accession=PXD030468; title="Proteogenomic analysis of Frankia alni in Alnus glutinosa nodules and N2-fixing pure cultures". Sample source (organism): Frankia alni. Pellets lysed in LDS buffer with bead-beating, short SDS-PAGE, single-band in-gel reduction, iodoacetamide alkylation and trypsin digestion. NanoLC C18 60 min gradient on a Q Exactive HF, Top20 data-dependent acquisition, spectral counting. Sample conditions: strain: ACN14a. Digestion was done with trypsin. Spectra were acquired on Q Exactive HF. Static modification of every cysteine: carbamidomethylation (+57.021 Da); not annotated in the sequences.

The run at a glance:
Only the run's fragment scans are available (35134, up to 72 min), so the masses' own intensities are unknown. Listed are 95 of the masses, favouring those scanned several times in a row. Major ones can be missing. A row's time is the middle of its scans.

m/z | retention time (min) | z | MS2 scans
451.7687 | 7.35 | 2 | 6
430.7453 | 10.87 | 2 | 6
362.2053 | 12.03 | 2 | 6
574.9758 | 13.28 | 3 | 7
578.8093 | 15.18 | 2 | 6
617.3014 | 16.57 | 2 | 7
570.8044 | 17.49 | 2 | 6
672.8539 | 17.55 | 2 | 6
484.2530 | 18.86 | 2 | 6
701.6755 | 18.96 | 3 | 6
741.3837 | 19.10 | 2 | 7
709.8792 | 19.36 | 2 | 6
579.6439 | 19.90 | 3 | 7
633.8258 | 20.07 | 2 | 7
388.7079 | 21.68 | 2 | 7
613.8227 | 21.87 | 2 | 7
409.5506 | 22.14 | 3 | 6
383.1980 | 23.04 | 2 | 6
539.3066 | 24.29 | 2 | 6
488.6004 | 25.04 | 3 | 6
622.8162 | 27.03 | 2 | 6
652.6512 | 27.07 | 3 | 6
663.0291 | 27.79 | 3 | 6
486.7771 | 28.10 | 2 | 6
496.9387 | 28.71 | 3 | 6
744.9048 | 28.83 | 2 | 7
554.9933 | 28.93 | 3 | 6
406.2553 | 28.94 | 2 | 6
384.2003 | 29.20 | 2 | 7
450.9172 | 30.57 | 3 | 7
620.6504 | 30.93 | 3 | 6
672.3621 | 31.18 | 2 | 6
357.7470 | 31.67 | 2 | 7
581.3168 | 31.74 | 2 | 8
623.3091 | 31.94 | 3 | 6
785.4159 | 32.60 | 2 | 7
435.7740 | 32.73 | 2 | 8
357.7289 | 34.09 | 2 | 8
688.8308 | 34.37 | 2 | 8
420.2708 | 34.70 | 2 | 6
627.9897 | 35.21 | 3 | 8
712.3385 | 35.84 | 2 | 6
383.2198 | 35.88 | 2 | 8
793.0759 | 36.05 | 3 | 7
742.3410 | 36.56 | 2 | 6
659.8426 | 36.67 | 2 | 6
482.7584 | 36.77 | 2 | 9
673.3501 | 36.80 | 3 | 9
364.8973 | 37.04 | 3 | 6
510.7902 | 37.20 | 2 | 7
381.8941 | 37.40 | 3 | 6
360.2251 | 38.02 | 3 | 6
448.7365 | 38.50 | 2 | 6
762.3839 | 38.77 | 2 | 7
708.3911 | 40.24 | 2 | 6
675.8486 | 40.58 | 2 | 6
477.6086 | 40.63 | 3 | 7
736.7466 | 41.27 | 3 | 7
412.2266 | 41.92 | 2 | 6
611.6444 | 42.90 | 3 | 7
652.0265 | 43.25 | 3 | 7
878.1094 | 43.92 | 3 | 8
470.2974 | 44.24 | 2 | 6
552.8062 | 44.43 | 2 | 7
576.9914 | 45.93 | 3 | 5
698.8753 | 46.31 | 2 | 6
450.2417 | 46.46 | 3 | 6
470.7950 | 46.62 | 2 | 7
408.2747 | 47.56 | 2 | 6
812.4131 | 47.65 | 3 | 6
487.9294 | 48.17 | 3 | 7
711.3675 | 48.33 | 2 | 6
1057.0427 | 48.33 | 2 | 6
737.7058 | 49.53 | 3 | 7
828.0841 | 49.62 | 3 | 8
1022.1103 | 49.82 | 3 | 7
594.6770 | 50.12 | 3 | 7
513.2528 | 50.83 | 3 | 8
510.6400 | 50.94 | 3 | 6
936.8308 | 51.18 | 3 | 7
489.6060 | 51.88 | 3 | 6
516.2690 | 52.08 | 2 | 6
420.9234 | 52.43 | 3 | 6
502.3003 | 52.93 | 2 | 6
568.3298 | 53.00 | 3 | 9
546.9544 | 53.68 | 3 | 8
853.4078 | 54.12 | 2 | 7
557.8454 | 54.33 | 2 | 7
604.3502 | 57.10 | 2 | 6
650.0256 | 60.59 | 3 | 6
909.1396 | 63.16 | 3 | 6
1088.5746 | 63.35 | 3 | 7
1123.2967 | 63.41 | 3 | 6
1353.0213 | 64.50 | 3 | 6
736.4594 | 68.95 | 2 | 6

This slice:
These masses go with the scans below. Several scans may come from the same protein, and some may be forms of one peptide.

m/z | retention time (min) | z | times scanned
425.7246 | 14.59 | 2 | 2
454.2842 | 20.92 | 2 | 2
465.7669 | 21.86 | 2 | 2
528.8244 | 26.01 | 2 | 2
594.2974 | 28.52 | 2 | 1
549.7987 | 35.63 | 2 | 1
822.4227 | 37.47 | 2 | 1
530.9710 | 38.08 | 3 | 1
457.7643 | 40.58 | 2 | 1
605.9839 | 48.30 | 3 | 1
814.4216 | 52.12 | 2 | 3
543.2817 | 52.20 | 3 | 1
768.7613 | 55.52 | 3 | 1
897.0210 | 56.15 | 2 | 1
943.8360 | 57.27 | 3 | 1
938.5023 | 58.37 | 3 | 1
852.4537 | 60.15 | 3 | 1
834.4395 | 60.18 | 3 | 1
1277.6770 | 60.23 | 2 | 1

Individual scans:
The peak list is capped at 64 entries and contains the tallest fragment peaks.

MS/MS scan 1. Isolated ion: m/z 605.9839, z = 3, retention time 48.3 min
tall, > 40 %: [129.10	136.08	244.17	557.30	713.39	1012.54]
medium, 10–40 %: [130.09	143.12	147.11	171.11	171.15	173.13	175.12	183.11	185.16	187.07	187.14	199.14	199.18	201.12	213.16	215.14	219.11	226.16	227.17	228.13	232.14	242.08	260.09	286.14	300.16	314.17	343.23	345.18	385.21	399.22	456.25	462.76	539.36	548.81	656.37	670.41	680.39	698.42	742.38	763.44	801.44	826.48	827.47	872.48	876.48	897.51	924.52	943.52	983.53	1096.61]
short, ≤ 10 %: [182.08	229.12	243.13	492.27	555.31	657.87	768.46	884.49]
Peaks accounted for: 136.08 [immonium Y], 129.10 [y1-H2O], 343.23 [y3], 983.53 [y9], 147.11 [y1], 539.36 [y5], 242.08 [b3-H2O], 260.09 [b3], 548.81 [y10 2+], 130.09 [y1-NH3], 763.44 [y7], 1096.61 [y10], 657.87 [y12 2+], 492.27 [y9 2+]
Top candidate: GSDLEFALGYSHPVPVK (0.90)

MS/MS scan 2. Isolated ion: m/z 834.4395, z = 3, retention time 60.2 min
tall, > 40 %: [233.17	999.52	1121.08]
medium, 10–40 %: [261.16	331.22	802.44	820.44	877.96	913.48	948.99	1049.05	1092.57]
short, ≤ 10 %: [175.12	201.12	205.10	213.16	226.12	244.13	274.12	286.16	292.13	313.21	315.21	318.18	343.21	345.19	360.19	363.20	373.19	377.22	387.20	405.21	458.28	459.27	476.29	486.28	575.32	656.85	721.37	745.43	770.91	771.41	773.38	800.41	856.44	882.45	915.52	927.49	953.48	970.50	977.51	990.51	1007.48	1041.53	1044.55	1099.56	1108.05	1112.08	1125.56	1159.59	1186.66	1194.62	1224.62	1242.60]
Peaks accounted for: 999.52 [y20 2+], 1121.08 [y23 2+], 233.17 [a2], 948.99 [y19 2+], 913.48 [y18 2+], 1049.05 [y21 2+], 820.44 [y16 2+], 261.16 [b2], 331.22 [y2], 877.96 [y17 2+], 1092.57 [y22 2+], 1194.62 [y24 2+], 387.20 [b4-H2O], 318.18 [b3], 771.41 [y15 2+ isotope], 770.91 [y15 2+], 175.12 [y1], 1112.08 [y23-H2O 2+], 274.12 [internal-FGS-H2O], 656.85 [y13 2+], 721.37 [y14 2+], 405.21 [b4], 226.12 [internal-GSV-H2O], 292.13 [internal-FGS], 486.28 [b5-H2O], 990.51 [y20-H2O 2+], 1125.56 [y11-NH3], 205.10 [internal-FG], 377.22 [a4], 201.12 [internal-VT], 882.45 [y8-NH3], 244.13 [internal-GSV], 313.21 [y2-H2O], 970.50 [y9], 953.48 [y9-NH3]
Top candidate: LFGSVTAADVVEAVTAAGGPELDRR (0.99)

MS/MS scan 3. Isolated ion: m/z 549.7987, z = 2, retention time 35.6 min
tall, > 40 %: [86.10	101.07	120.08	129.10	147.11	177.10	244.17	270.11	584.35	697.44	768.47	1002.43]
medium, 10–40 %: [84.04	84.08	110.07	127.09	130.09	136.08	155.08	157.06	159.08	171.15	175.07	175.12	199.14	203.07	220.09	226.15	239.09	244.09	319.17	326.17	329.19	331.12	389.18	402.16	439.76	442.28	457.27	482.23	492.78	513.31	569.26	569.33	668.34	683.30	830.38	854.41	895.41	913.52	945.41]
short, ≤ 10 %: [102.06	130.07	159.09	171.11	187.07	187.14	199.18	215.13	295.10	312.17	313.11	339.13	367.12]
Peaks accounted for: 86.10 [immonium L/I], 584.35 [y6], 697.44 [y7], 101.07 [immonium Q], 768.47 [y8], 175.12 [y1], 513.31 [y5], 329.19 [y3], 203.07 [b2], 331.12 [b3], 402.16 [b4], 84.04 [immonium Q-NH3], 442.28 [y4], 569.26 [b6-NH3], 175.07 [a2], 313.11 [b3-H2O], 312.17 [y3-NH3]
Top candidate: SDQALAALGPR (0.99)

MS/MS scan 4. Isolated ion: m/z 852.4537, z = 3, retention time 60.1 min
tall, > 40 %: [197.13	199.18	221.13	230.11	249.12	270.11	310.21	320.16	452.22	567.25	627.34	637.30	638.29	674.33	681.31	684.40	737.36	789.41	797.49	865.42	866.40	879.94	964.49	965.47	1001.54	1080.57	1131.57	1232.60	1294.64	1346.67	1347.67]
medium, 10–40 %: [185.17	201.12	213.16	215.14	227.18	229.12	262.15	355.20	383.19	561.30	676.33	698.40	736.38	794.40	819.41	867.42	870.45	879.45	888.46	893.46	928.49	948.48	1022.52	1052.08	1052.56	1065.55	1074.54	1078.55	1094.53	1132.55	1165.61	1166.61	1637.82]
Peaks accounted for: 965.47 [y9], 452.22 [y4], 866.40 [y8], 737.36 [y7], 638.29 [y6], 879.94 [y18 2+], 270.11 [internal-PGD], 567.25 [y5], 1347.67 [y13], 797.49 [b7], 199.18 [a2], 674.33 [y13 2+], 1232.60 [y12-H2O], 227.18 [b2], 794.40 [y16-NH3 2+], 383.19 [internal-EVPG], 1078.55 [y10], 698.40 [b6], 355.20 [internal-LGSP]
Top candidate: LILTQEVPGLGSPGDIVEVAN[Deamidated]GYGR (0.90)

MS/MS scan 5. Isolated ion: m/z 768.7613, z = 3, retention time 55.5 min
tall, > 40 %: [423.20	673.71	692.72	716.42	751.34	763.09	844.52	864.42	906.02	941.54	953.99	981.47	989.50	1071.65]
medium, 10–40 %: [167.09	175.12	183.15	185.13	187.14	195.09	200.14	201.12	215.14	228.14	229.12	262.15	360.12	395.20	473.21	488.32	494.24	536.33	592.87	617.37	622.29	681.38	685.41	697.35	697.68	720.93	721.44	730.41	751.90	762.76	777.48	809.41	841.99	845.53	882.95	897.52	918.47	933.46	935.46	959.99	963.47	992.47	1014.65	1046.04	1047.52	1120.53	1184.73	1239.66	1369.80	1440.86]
Peaks accounted for: 1071.65 [y10], 941.54 [y18 2+], 716.42 [y6], 844.52 [y7], 763.09 [p-NH3 3+], 673.71 [y19 3+], 423.20 [b4], 906.02 [y17 2+], 692.72 [y20 3+], 864.42 [b8], 751.34 [b7], 494.24 [b5], 175.12 [y1], 1184.73 [y11], 395.20 [a4], 617.37 [y5], 721.44 [y14 2+ isotope], 720.93 [y14 2+], 841.99 [y16 2+], 777.48 [y15 2+], 201.12 [a2], 685.41 [y13 2+], 1120.53 [b11], 762.76 [p-H2O 3+], 935.46 [b9], 897.52 [y17-NH3 2+], 592.87 [y11 2+], 228.14 [internal-LGG], 536.33 [y10 2+], 488.32 [y4], 622.29 [b6], 262.15 [y2], 1014.65 [y9], 992.47 [b10], 1369.80 [y13], 195.09 [internal-GH], 730.41 [y21 3+], 167.09 [internal-GH-CO], 229.12 [b2], 1440.86 [y14], 185.13 [internal-IA]
Top candidate: DLGHAQEIAGQLGGLKVELISR (0.99)

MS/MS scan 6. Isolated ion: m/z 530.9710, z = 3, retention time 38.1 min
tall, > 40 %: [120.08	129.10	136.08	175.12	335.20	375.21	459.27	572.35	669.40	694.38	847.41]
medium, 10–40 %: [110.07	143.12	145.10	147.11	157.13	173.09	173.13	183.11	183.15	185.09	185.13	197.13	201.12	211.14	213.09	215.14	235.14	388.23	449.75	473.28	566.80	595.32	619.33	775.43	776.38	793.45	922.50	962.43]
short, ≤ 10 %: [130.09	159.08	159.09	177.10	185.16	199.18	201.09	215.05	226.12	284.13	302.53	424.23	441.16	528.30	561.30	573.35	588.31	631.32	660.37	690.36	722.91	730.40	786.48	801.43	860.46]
Peaks accounted for: 669.40 [y6], 459.27 [y4], 175.12 [y1], 694.38 [b7], 335.20 [y6 2+], 572.35 [y5], 110.07 [immonium H], 595.32 [b6], 922.50 [b9], 793.45 [b8], 388.23 [y3], 159.08 [b2], 660.37 [y12 2+]
Top candidate: GTLSHVVVEPIAVNR (0.99)

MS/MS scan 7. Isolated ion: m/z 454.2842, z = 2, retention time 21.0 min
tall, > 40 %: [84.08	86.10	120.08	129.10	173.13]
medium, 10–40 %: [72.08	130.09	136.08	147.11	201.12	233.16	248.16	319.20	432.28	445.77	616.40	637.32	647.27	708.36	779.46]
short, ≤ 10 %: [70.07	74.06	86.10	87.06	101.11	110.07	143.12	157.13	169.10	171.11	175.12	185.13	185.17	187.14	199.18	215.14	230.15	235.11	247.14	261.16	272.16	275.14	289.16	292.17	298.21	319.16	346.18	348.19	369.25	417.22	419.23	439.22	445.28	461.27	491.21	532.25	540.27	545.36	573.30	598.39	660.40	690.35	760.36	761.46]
Peaks accounted for: 84.08 [immonium K-NH3], 129.10 [y1-H2O], 86.10 [immonium L/I], 616.40 [y6], 147.11 [y1], 779.46 [y7], 130.09 [y1-NH3], 445.77 [p-NH3 2+], 248.16 [y2], 432.28 [y4], 319.20 [y3], 136.08 [immonium Y], 348.19 [internal-YAI], 101.11 [a1], 74.06 [immonium T], 230.15 [y2-H2O], 545.36 [y5], 275.14 [b2-NH3], 298.21 [internal-AIL], 292.17 [b2], 346.18 [b3-NH3], 369.25 [internal-AILA], 660.40 [b6], 445.28 [p-H2O 2+], 461.27 [internal-YAIL], 761.46 [b7], 598.39 [y6-H2O]
Top candidate: KYAILATK (0.99)

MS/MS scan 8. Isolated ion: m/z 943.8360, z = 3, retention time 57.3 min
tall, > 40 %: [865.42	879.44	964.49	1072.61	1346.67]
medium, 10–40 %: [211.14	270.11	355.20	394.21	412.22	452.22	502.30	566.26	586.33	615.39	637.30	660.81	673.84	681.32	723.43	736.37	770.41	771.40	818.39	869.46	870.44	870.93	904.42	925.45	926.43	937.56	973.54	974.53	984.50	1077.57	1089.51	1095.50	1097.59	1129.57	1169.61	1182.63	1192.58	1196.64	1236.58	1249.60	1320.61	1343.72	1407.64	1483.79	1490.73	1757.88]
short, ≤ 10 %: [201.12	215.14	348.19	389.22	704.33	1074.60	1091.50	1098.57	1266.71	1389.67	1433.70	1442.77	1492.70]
Peaks accounted for: 1346.67 [y13], 879.44 [y18 2+], 964.49 [y9], 1072.61 [b9], 865.42 [y8], 1757.88 [y18], 637.30 [y6], 1490.73 [y15], 736.37 [y7], 673.84 [y13 2+], 870.44 [y18-H2O 2+], 973.54 [b8], 1077.57 [y10], 412.22 [internal-PGLGS], 270.11 [internal-PGD], 984.50 [y20-H2O 2+], 566.26 [y5], 1192.58 [y11], 355.20 [internal-LGSP], 1483.79 [b14], 870.93 [y18-NH3 2+], 502.30 [b4], 974.53 [b19-NH3 2+], 1249.60 [y12], 452.22 [y4], 615.39 [b5], 1433.70 [y14], 215.14 [internal-LT], 389.22 [b3]
Top candidate: M[Oxidation]KLILTQEVPGLGSPGDIVEVANGYGR (0.99)

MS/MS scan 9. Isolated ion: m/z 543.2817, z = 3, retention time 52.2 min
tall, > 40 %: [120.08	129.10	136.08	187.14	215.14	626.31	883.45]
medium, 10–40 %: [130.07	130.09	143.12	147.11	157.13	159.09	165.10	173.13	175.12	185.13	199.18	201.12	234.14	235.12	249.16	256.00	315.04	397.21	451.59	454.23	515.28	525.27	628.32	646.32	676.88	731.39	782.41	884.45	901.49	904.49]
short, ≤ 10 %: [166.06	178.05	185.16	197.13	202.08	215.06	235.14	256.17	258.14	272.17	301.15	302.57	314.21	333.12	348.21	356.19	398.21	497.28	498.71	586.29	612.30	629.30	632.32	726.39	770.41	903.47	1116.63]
Peaks accounted for: 187.14 [a2], 883.45 [y9], 626.31 [y6], 129.10 [y1-H2O], 215.14 [b2], 136.08 [immonium Y], 782.41 [y8], 525.27 [y5], 454.23 [y4], 646.32 [b6], 201.12 [internal-VT], 147.11 [y1], 173.13 [internal-VT-CO], 515.28 [b5], 397.21 [y3], 234.14 [y2], 130.09 [y1-NH3], 629.30 [b6-NH3], 301.15 [internal-VSN], 497.28 [b5-H2O], 314.21 [b3], 903.47 [b9], 333.12 [internal-SNM], 197.13 [b2-H2O], 202.08 [internal-SN], 258.14 [internal-VTG]
Top candidate: TLVSNMVTGVTAGYSK (0.99)

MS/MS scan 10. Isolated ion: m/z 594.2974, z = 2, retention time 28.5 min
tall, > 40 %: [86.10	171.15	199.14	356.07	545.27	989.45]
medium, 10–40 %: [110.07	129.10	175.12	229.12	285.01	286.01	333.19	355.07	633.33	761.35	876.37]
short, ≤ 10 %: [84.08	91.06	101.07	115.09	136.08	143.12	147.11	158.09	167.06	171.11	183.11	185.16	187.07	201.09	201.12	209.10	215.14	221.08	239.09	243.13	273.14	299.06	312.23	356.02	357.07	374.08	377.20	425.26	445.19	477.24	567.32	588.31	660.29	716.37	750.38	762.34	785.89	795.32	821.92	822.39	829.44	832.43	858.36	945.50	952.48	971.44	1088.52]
Peaks accounted for: 171.15 [a2], 545.27 [y5], 199.14 [b2], 989.45 [y9], 86.10 [immonium L/I], 876.37 [y8], 761.35 [y7], 333.19 [y3], 175.12 [y1], 229.12 [internal-LD], 201.12 [internal-LD-CO], 660.29 [y6], 1088.52 [y10], 971.44 [y9-H2O], 445.19 [internal-LDTD], 273.14 [y5 2+], 858.36 [y8-H2O], 158.09 [y1-NH3], 312.23 [b3]
Top candidate: VVLDTDPDSAR (0.99)

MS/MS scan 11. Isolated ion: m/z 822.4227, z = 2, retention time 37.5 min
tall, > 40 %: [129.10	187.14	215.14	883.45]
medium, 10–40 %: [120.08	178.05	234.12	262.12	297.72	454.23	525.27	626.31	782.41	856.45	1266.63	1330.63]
Relative to scan 9, the neutral mass is about 16.01 Da heavier. Shared peaks include that scan's b2, y4, y5, y6, y8 and y9.
Peaks accounted for: 215.14 [b2], 187.14 [a2], 883.45 [y9], 129.10 [y1-H2O], 626.31 [y6], 782.41 [y8], 1330.63 [y13], 1266.63 [y13-CH4SO], 525.27 [y5], 454.23 [y4]
Top candidate: TLVSNM[Oxidation]VTGVTAGYSK (0.90)

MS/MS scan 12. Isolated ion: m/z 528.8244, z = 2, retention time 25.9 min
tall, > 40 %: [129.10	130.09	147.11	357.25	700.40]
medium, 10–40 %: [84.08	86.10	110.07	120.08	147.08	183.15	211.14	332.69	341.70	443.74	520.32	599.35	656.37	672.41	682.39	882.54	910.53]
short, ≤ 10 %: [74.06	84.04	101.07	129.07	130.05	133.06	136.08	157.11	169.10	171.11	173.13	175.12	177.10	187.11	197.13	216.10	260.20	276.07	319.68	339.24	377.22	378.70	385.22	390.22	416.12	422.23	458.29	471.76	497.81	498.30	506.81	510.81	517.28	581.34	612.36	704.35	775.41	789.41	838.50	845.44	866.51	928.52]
Peaks accounted for: 700.40 [b6], 147.11 [y1], 129.10 [y1-H2O], 130.09 [y1-NH3], 357.25 [y3], 682.39 [b6-H2O], 910.53 [b8], 882.54 [a8], 183.15 [internal-PI-CO], 86.10 [immonium L/I], 84.08 [immonium K-NH3], 341.70 [b6-H2O 2+], 672.41 [a6], 211.14 [internal-PI], 599.35 [b5], 74.06 [immonium T], 498.30 [b4], 390.22 [b7-H2O 2+], 260.20 [y2], 84.04 [immonium E-H2O], 385.22 [b3], 581.34 [b5-H2O], 458.29 [y4], 339.24 [y3-H2O]
Top candidate: RVELTTPIK (0.99)

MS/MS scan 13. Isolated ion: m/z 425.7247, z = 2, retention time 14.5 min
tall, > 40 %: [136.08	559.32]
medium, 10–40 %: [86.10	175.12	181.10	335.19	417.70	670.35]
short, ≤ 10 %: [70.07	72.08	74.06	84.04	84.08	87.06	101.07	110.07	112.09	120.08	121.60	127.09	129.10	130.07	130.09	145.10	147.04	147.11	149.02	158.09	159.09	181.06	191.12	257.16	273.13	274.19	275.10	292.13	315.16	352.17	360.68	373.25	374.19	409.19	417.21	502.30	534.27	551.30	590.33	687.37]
Peaks accounted for: 136.08 [immonium Y], 559.32 [y5], 175.12 [y1], 670.35 [y6-NH3], 335.19 [y6-H2O 2+], 72.08 [immonium V], 292.13 [b2], 373.25 [y3], 274.19 [y2], 275.10 [b2-NH3], 687.37 [y6], 112.09 [immonium R-NH3], 101.07 [immonium Q], 257.16 [y2-NH3], 417.21 [p-NH3 2+], 158.09 [y1-NH3], 84.04 [immonium E-H2O], 502.30 [y4]
Top candidate: YQGEVVR (0.99)

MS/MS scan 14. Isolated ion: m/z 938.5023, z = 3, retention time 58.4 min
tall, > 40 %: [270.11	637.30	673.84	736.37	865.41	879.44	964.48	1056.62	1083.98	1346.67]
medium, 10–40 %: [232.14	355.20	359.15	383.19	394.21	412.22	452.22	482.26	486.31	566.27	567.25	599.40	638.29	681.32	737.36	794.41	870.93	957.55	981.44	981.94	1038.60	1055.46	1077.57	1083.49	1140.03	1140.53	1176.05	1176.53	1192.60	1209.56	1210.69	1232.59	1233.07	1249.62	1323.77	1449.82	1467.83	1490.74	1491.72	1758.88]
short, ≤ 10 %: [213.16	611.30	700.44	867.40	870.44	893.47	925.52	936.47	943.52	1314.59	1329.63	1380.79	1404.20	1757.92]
Against scan 8, this peptide measures about 16.00 Da lighter. The peaks in common include scan 8's y9, y10, y11, y12, y13, y13 2+, y15 and y18 2+. Shifted by that mass: scan 8's b5 to 599.40, b8 to 957.55, b9 to 1056.62.
Peaks accounted for: 964.48 [y9], 1056.62 [b9], 865.41 [y8], 1346.67 [y13], 637.30 [y6], 270.11 [internal-PGD], 879.44 [y18 2+], 736.37 [y7], 673.84 [y13 2+], 452.22 [y4], 1467.83 [b14], 1077.57 [y10], 737.36 [y15-NH3 2+], 957.55 [b8], 383.19 [internal-EVPG], 566.27 [y5], 1249.62 [y12], 1490.74 [y15], 355.20 [internal-LGSP], 1323.77 [b12], 412.22 [internal-PGLGS], 1192.60 [y11], 482.26 [internal-PGDIV], 1038.60 [b9-H2O], 870.93 [y18-NH3 2+], 486.31 [b4], 599.40 [b5], 232.14 [y2], 1232.59 [y12-NH3], 1210.69 [b11], 1449.82 [b14-H2O], 870.44 [y18-H2O 2+], 925.52 [b18 2+], 1380.79 [b13], 1329.63 [y13-NH3], 213.16 [internal-IV], 611.30 [internal-PGDIVE], 700.44 [b6]
Top candidate: MKLILTQEVPGLGSPGDIVEVANGYGR (0.99)

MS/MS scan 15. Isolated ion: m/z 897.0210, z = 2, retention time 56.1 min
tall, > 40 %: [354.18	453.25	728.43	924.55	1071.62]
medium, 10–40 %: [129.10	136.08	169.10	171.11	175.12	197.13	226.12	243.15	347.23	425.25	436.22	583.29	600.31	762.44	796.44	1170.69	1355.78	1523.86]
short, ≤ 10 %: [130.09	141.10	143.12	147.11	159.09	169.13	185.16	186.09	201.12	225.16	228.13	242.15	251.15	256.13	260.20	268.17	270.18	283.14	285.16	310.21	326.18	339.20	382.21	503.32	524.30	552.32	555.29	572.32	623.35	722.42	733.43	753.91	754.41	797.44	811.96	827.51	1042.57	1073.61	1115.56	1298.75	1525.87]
Peaks accounted for: no assignments
Top candidate: unidentified

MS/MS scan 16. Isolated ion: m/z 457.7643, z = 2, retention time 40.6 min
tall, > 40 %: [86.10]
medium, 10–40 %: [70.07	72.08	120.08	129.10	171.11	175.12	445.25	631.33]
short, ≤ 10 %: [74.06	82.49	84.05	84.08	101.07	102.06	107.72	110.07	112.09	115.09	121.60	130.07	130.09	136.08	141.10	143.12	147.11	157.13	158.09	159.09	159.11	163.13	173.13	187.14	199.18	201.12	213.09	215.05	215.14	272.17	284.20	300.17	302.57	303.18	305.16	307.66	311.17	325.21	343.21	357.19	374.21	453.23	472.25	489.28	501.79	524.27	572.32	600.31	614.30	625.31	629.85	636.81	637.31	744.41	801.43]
Peaks accounted for: 86.10 [immonium L/I], 445.25 [y4], 631.33 [y5], 175.12 [y1], 171.11 [b2], 84.05 [immonium Q-NH3], 159.09 [immonium W], 801.43 [y7], 143.12 [a2], 374.21 [y3], 101.07 [immonium Q], 272.17 [internal-LW-CO], 112.09 [immonium R-NH3], 307.66 [y5-NH3 2+], 744.41 [y6], 300.17 [internal-LW], 284.20 [b3], 357.19 [y3-NH3], 158.09 [y1-NH3], 303.18 [y2], 614.30 [y5-NH3]
Top candidate: IGLWAAQR (0.99)
Probably mixed in: RVSEQFTAMFR [z=3] - 343.21 [b3], 453.23 [y3], 472.25 [b4], 524.27 [y4], 600.31 [b5], 625.31 [y5]

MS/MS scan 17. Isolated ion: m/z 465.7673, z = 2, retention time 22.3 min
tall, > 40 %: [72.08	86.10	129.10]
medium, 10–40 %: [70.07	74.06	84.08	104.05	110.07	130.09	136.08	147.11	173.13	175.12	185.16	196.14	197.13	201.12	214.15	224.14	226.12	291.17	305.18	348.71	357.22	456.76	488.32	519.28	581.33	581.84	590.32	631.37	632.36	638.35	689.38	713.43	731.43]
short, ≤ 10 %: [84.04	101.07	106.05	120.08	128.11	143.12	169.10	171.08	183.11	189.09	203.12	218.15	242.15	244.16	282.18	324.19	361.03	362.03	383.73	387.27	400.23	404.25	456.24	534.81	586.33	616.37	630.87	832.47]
Peaks accounted for: 129.10 [y1-H2O], 72.08 [immonium V], 86.10 [immonium L/I], 590.32 [y6], 456.76 [p-H2O 2+], 84.08 [immonium K-NH3], 147.11 [y1], 689.38 [y7], 201.12 [y2-NH3], 214.15 [a2], 130.09 [y1-NH3], 305.18 [y3], 224.14 [b2-H2O], 404.25 [y4], 101.07 [a1], 84.04 [immonium E-H2O], 242.15 [b2], 324.19 [b3-NH3], 218.15 [y2]
Top candidate: QLVGEVSAK (0.99)

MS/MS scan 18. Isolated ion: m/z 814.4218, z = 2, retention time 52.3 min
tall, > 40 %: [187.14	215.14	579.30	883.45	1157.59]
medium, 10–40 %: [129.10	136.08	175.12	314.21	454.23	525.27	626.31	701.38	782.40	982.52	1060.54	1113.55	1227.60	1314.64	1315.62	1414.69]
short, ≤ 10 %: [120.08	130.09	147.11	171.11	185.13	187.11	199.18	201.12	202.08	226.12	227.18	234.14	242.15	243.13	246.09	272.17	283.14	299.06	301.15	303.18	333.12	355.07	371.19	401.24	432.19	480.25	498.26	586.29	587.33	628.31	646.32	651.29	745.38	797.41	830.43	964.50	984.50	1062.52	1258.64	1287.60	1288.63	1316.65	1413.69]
Same neutral mass as scan 9, in a different charge state and at about the same time. Shared peaks include scan 9's b6, y1, y2, y4, y5, y6, y8 and y9.
Peaks accounted for: 215.14 [b2], 187.14 [a2], 883.45 [y9], 1157.59 [b12-NH3], 1314.64 [y13], 982.52 [y10], 782.40 [y8], 626.31 [y6], 454.23 [y4], 1113.55 [y11], 1227.60 [y12], 525.27 [y5], 136.08 [immonium Y], 129.10 [y1-H2O], 314.21 [b3], 1414.69 [y14 isotope], 1413.69 [y14], 646.32 [b6], 234.14 [y2], 147.11 [y1], 333.12 [internal-SNM], 432.19 [internal-VSNM], 498.26 [b5-NH3], 628.31 [b6-H2O], 401.24 [b4], 301.15 [internal-VSN], 283.14 [internal-VSN-H2O], 202.08 [internal-SN], 201.12 [internal-VT], 246.09 [internal-NM], 745.38 [b7], 964.50 [y10-H2O], 130.09 [y1-NH3]
Top candidate: TLVSNMVTGVTAGYSK (0.99)

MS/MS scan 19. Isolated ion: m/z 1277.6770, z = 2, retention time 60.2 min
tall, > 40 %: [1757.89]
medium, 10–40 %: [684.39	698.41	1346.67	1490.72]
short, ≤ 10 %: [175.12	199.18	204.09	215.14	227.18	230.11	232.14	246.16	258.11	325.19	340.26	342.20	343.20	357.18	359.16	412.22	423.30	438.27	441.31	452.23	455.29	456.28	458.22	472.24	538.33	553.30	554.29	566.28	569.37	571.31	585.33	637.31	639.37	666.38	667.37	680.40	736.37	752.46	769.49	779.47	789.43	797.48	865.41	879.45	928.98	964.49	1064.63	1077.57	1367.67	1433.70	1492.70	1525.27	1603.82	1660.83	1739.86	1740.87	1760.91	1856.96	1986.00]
Relative to scan 4, this peptide measures about 1.00 Da lighter. Shared peaks include that scan's b2, b6, b7 and y4. Moved by the same mass: that scan's y7 to 736.37, y8 to 865.41, y9 to 964.49, y10 to 1077.57, y13 to 1346.67.
Peaks accounted for: 1757.89 [y18], 1490.72 [y15], 1346.67 [y13], 698.41 [b6], 879.45 [y18 2+], 797.48 [b7], 637.31 [y6], 1077.57 [y10], 1856.96 [y19], 1740.87 [y18-NH3], 227.18 [b2], 779.47 [b7-H2O], 472.24 [internal-LTQE], 736.37 [y7], 1433.70 [y14], 359.16 [internal-TQE], 458.22 [internal-TQEV], 1986.00 [y20], 865.41 [y8], 680.40 [b6-H2O], 452.23 [y4], 325.19 [internal-PGLG], 230.11 [internal-TQ], 1660.83 [y17], 1739.86 [y18-H2O], 357.18 [internal-QEV], 964.49 [y9], 232.14 [y2], 566.28 [y5], 199.18 [a2], 258.11 [internal-QE], 928.98 [y19 2+], 342.20 [internal-IVE], 175.12 [y1], 340.26 [b3], 343.20 [internal-LTQ], 1603.82 [y16], 215.14 [internal-LT], 441.31 [b4], 1064.63 [b10], 569.37 [b5], 769.49 [a7], 456.28 [internal-ILTQ], 412.22 [internal-PGLGS], 423.30 [b4-H2O]
Top candidate: LILTQEVPGLGSPGDIVEVANGYGR (0.99)

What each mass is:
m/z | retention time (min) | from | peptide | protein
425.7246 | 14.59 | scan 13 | YQGEVVR | rplF
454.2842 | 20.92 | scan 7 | KYAILATK | rplI
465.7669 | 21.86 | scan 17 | QLVGEVSAK | rplF
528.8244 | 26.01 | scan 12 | RVELTTPIK | rplI
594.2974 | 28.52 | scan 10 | VVLDTDPDSAR | Luciferase-like domain-containing protein (Q0RBE0)
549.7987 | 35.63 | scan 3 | SDQALAALGPR | Luciferase-like domain-containing protein (Q0RBE0)
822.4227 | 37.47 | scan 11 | TLVSNM[Oxidation]VTGVTAGYSK | rplF
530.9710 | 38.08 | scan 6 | GTLSHVVVEPIAVNR | rplF
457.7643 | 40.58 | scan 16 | IGLWAAQR | Luciferase-like domain-containing protein (Q0RBE0)
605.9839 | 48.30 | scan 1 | GSDLEFALGYSHPVPVK | rplF
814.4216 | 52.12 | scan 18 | TLVSNMVTGVTAGYSK | rplF
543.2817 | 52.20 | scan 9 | TLVSNMVTGVTAGYSK | rplF
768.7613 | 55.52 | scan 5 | DLGHAQEIAGQLGGLKVELISR | rplI
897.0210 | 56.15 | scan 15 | unknown | -
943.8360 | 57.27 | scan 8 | M[Oxidation]KLILTQEVPGLGSPGDIVEVANGYGR | rplI
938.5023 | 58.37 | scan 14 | MKLILTQEVPGLGSPGDIVEVANGYGR | rplI
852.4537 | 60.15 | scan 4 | LILTQEVPGLGSPGDIVEVAN[Deamidated]GYGR | rplI
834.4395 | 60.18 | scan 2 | LFGSVTAADVVEAVTAAGGPELDRR | rplI
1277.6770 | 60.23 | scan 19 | LILTQEVPGLGSPGDIVEVANGYGR | rplI

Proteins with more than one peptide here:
- Scans 1, 6, 9, 11, 13, 17 and 18: 5 peptides of Large ribosomal subunit protein uL6 (rplF, Q0RRQ6). These scans cover residues 31-45, 70-85, 100-116, 139-147 and 164-170 of its 178 residues.
- Scans 2, 4, 5, 7, 8, 12, 14 and 19: 6 peptides of Large ribosomal subunit protein bL9 (rplI, Q0RAR7). These scans cover residues 1-27, 34-41, 61-82 and 89-122 of its 148 residues.
- Scans 3, 10 and 16: 3 peptides of Luciferase-like domain-containing protein (FRAAL6623, Q0RBE0). These scans cover residues 8-15, 135-145 and 186-196 of its 292 residues.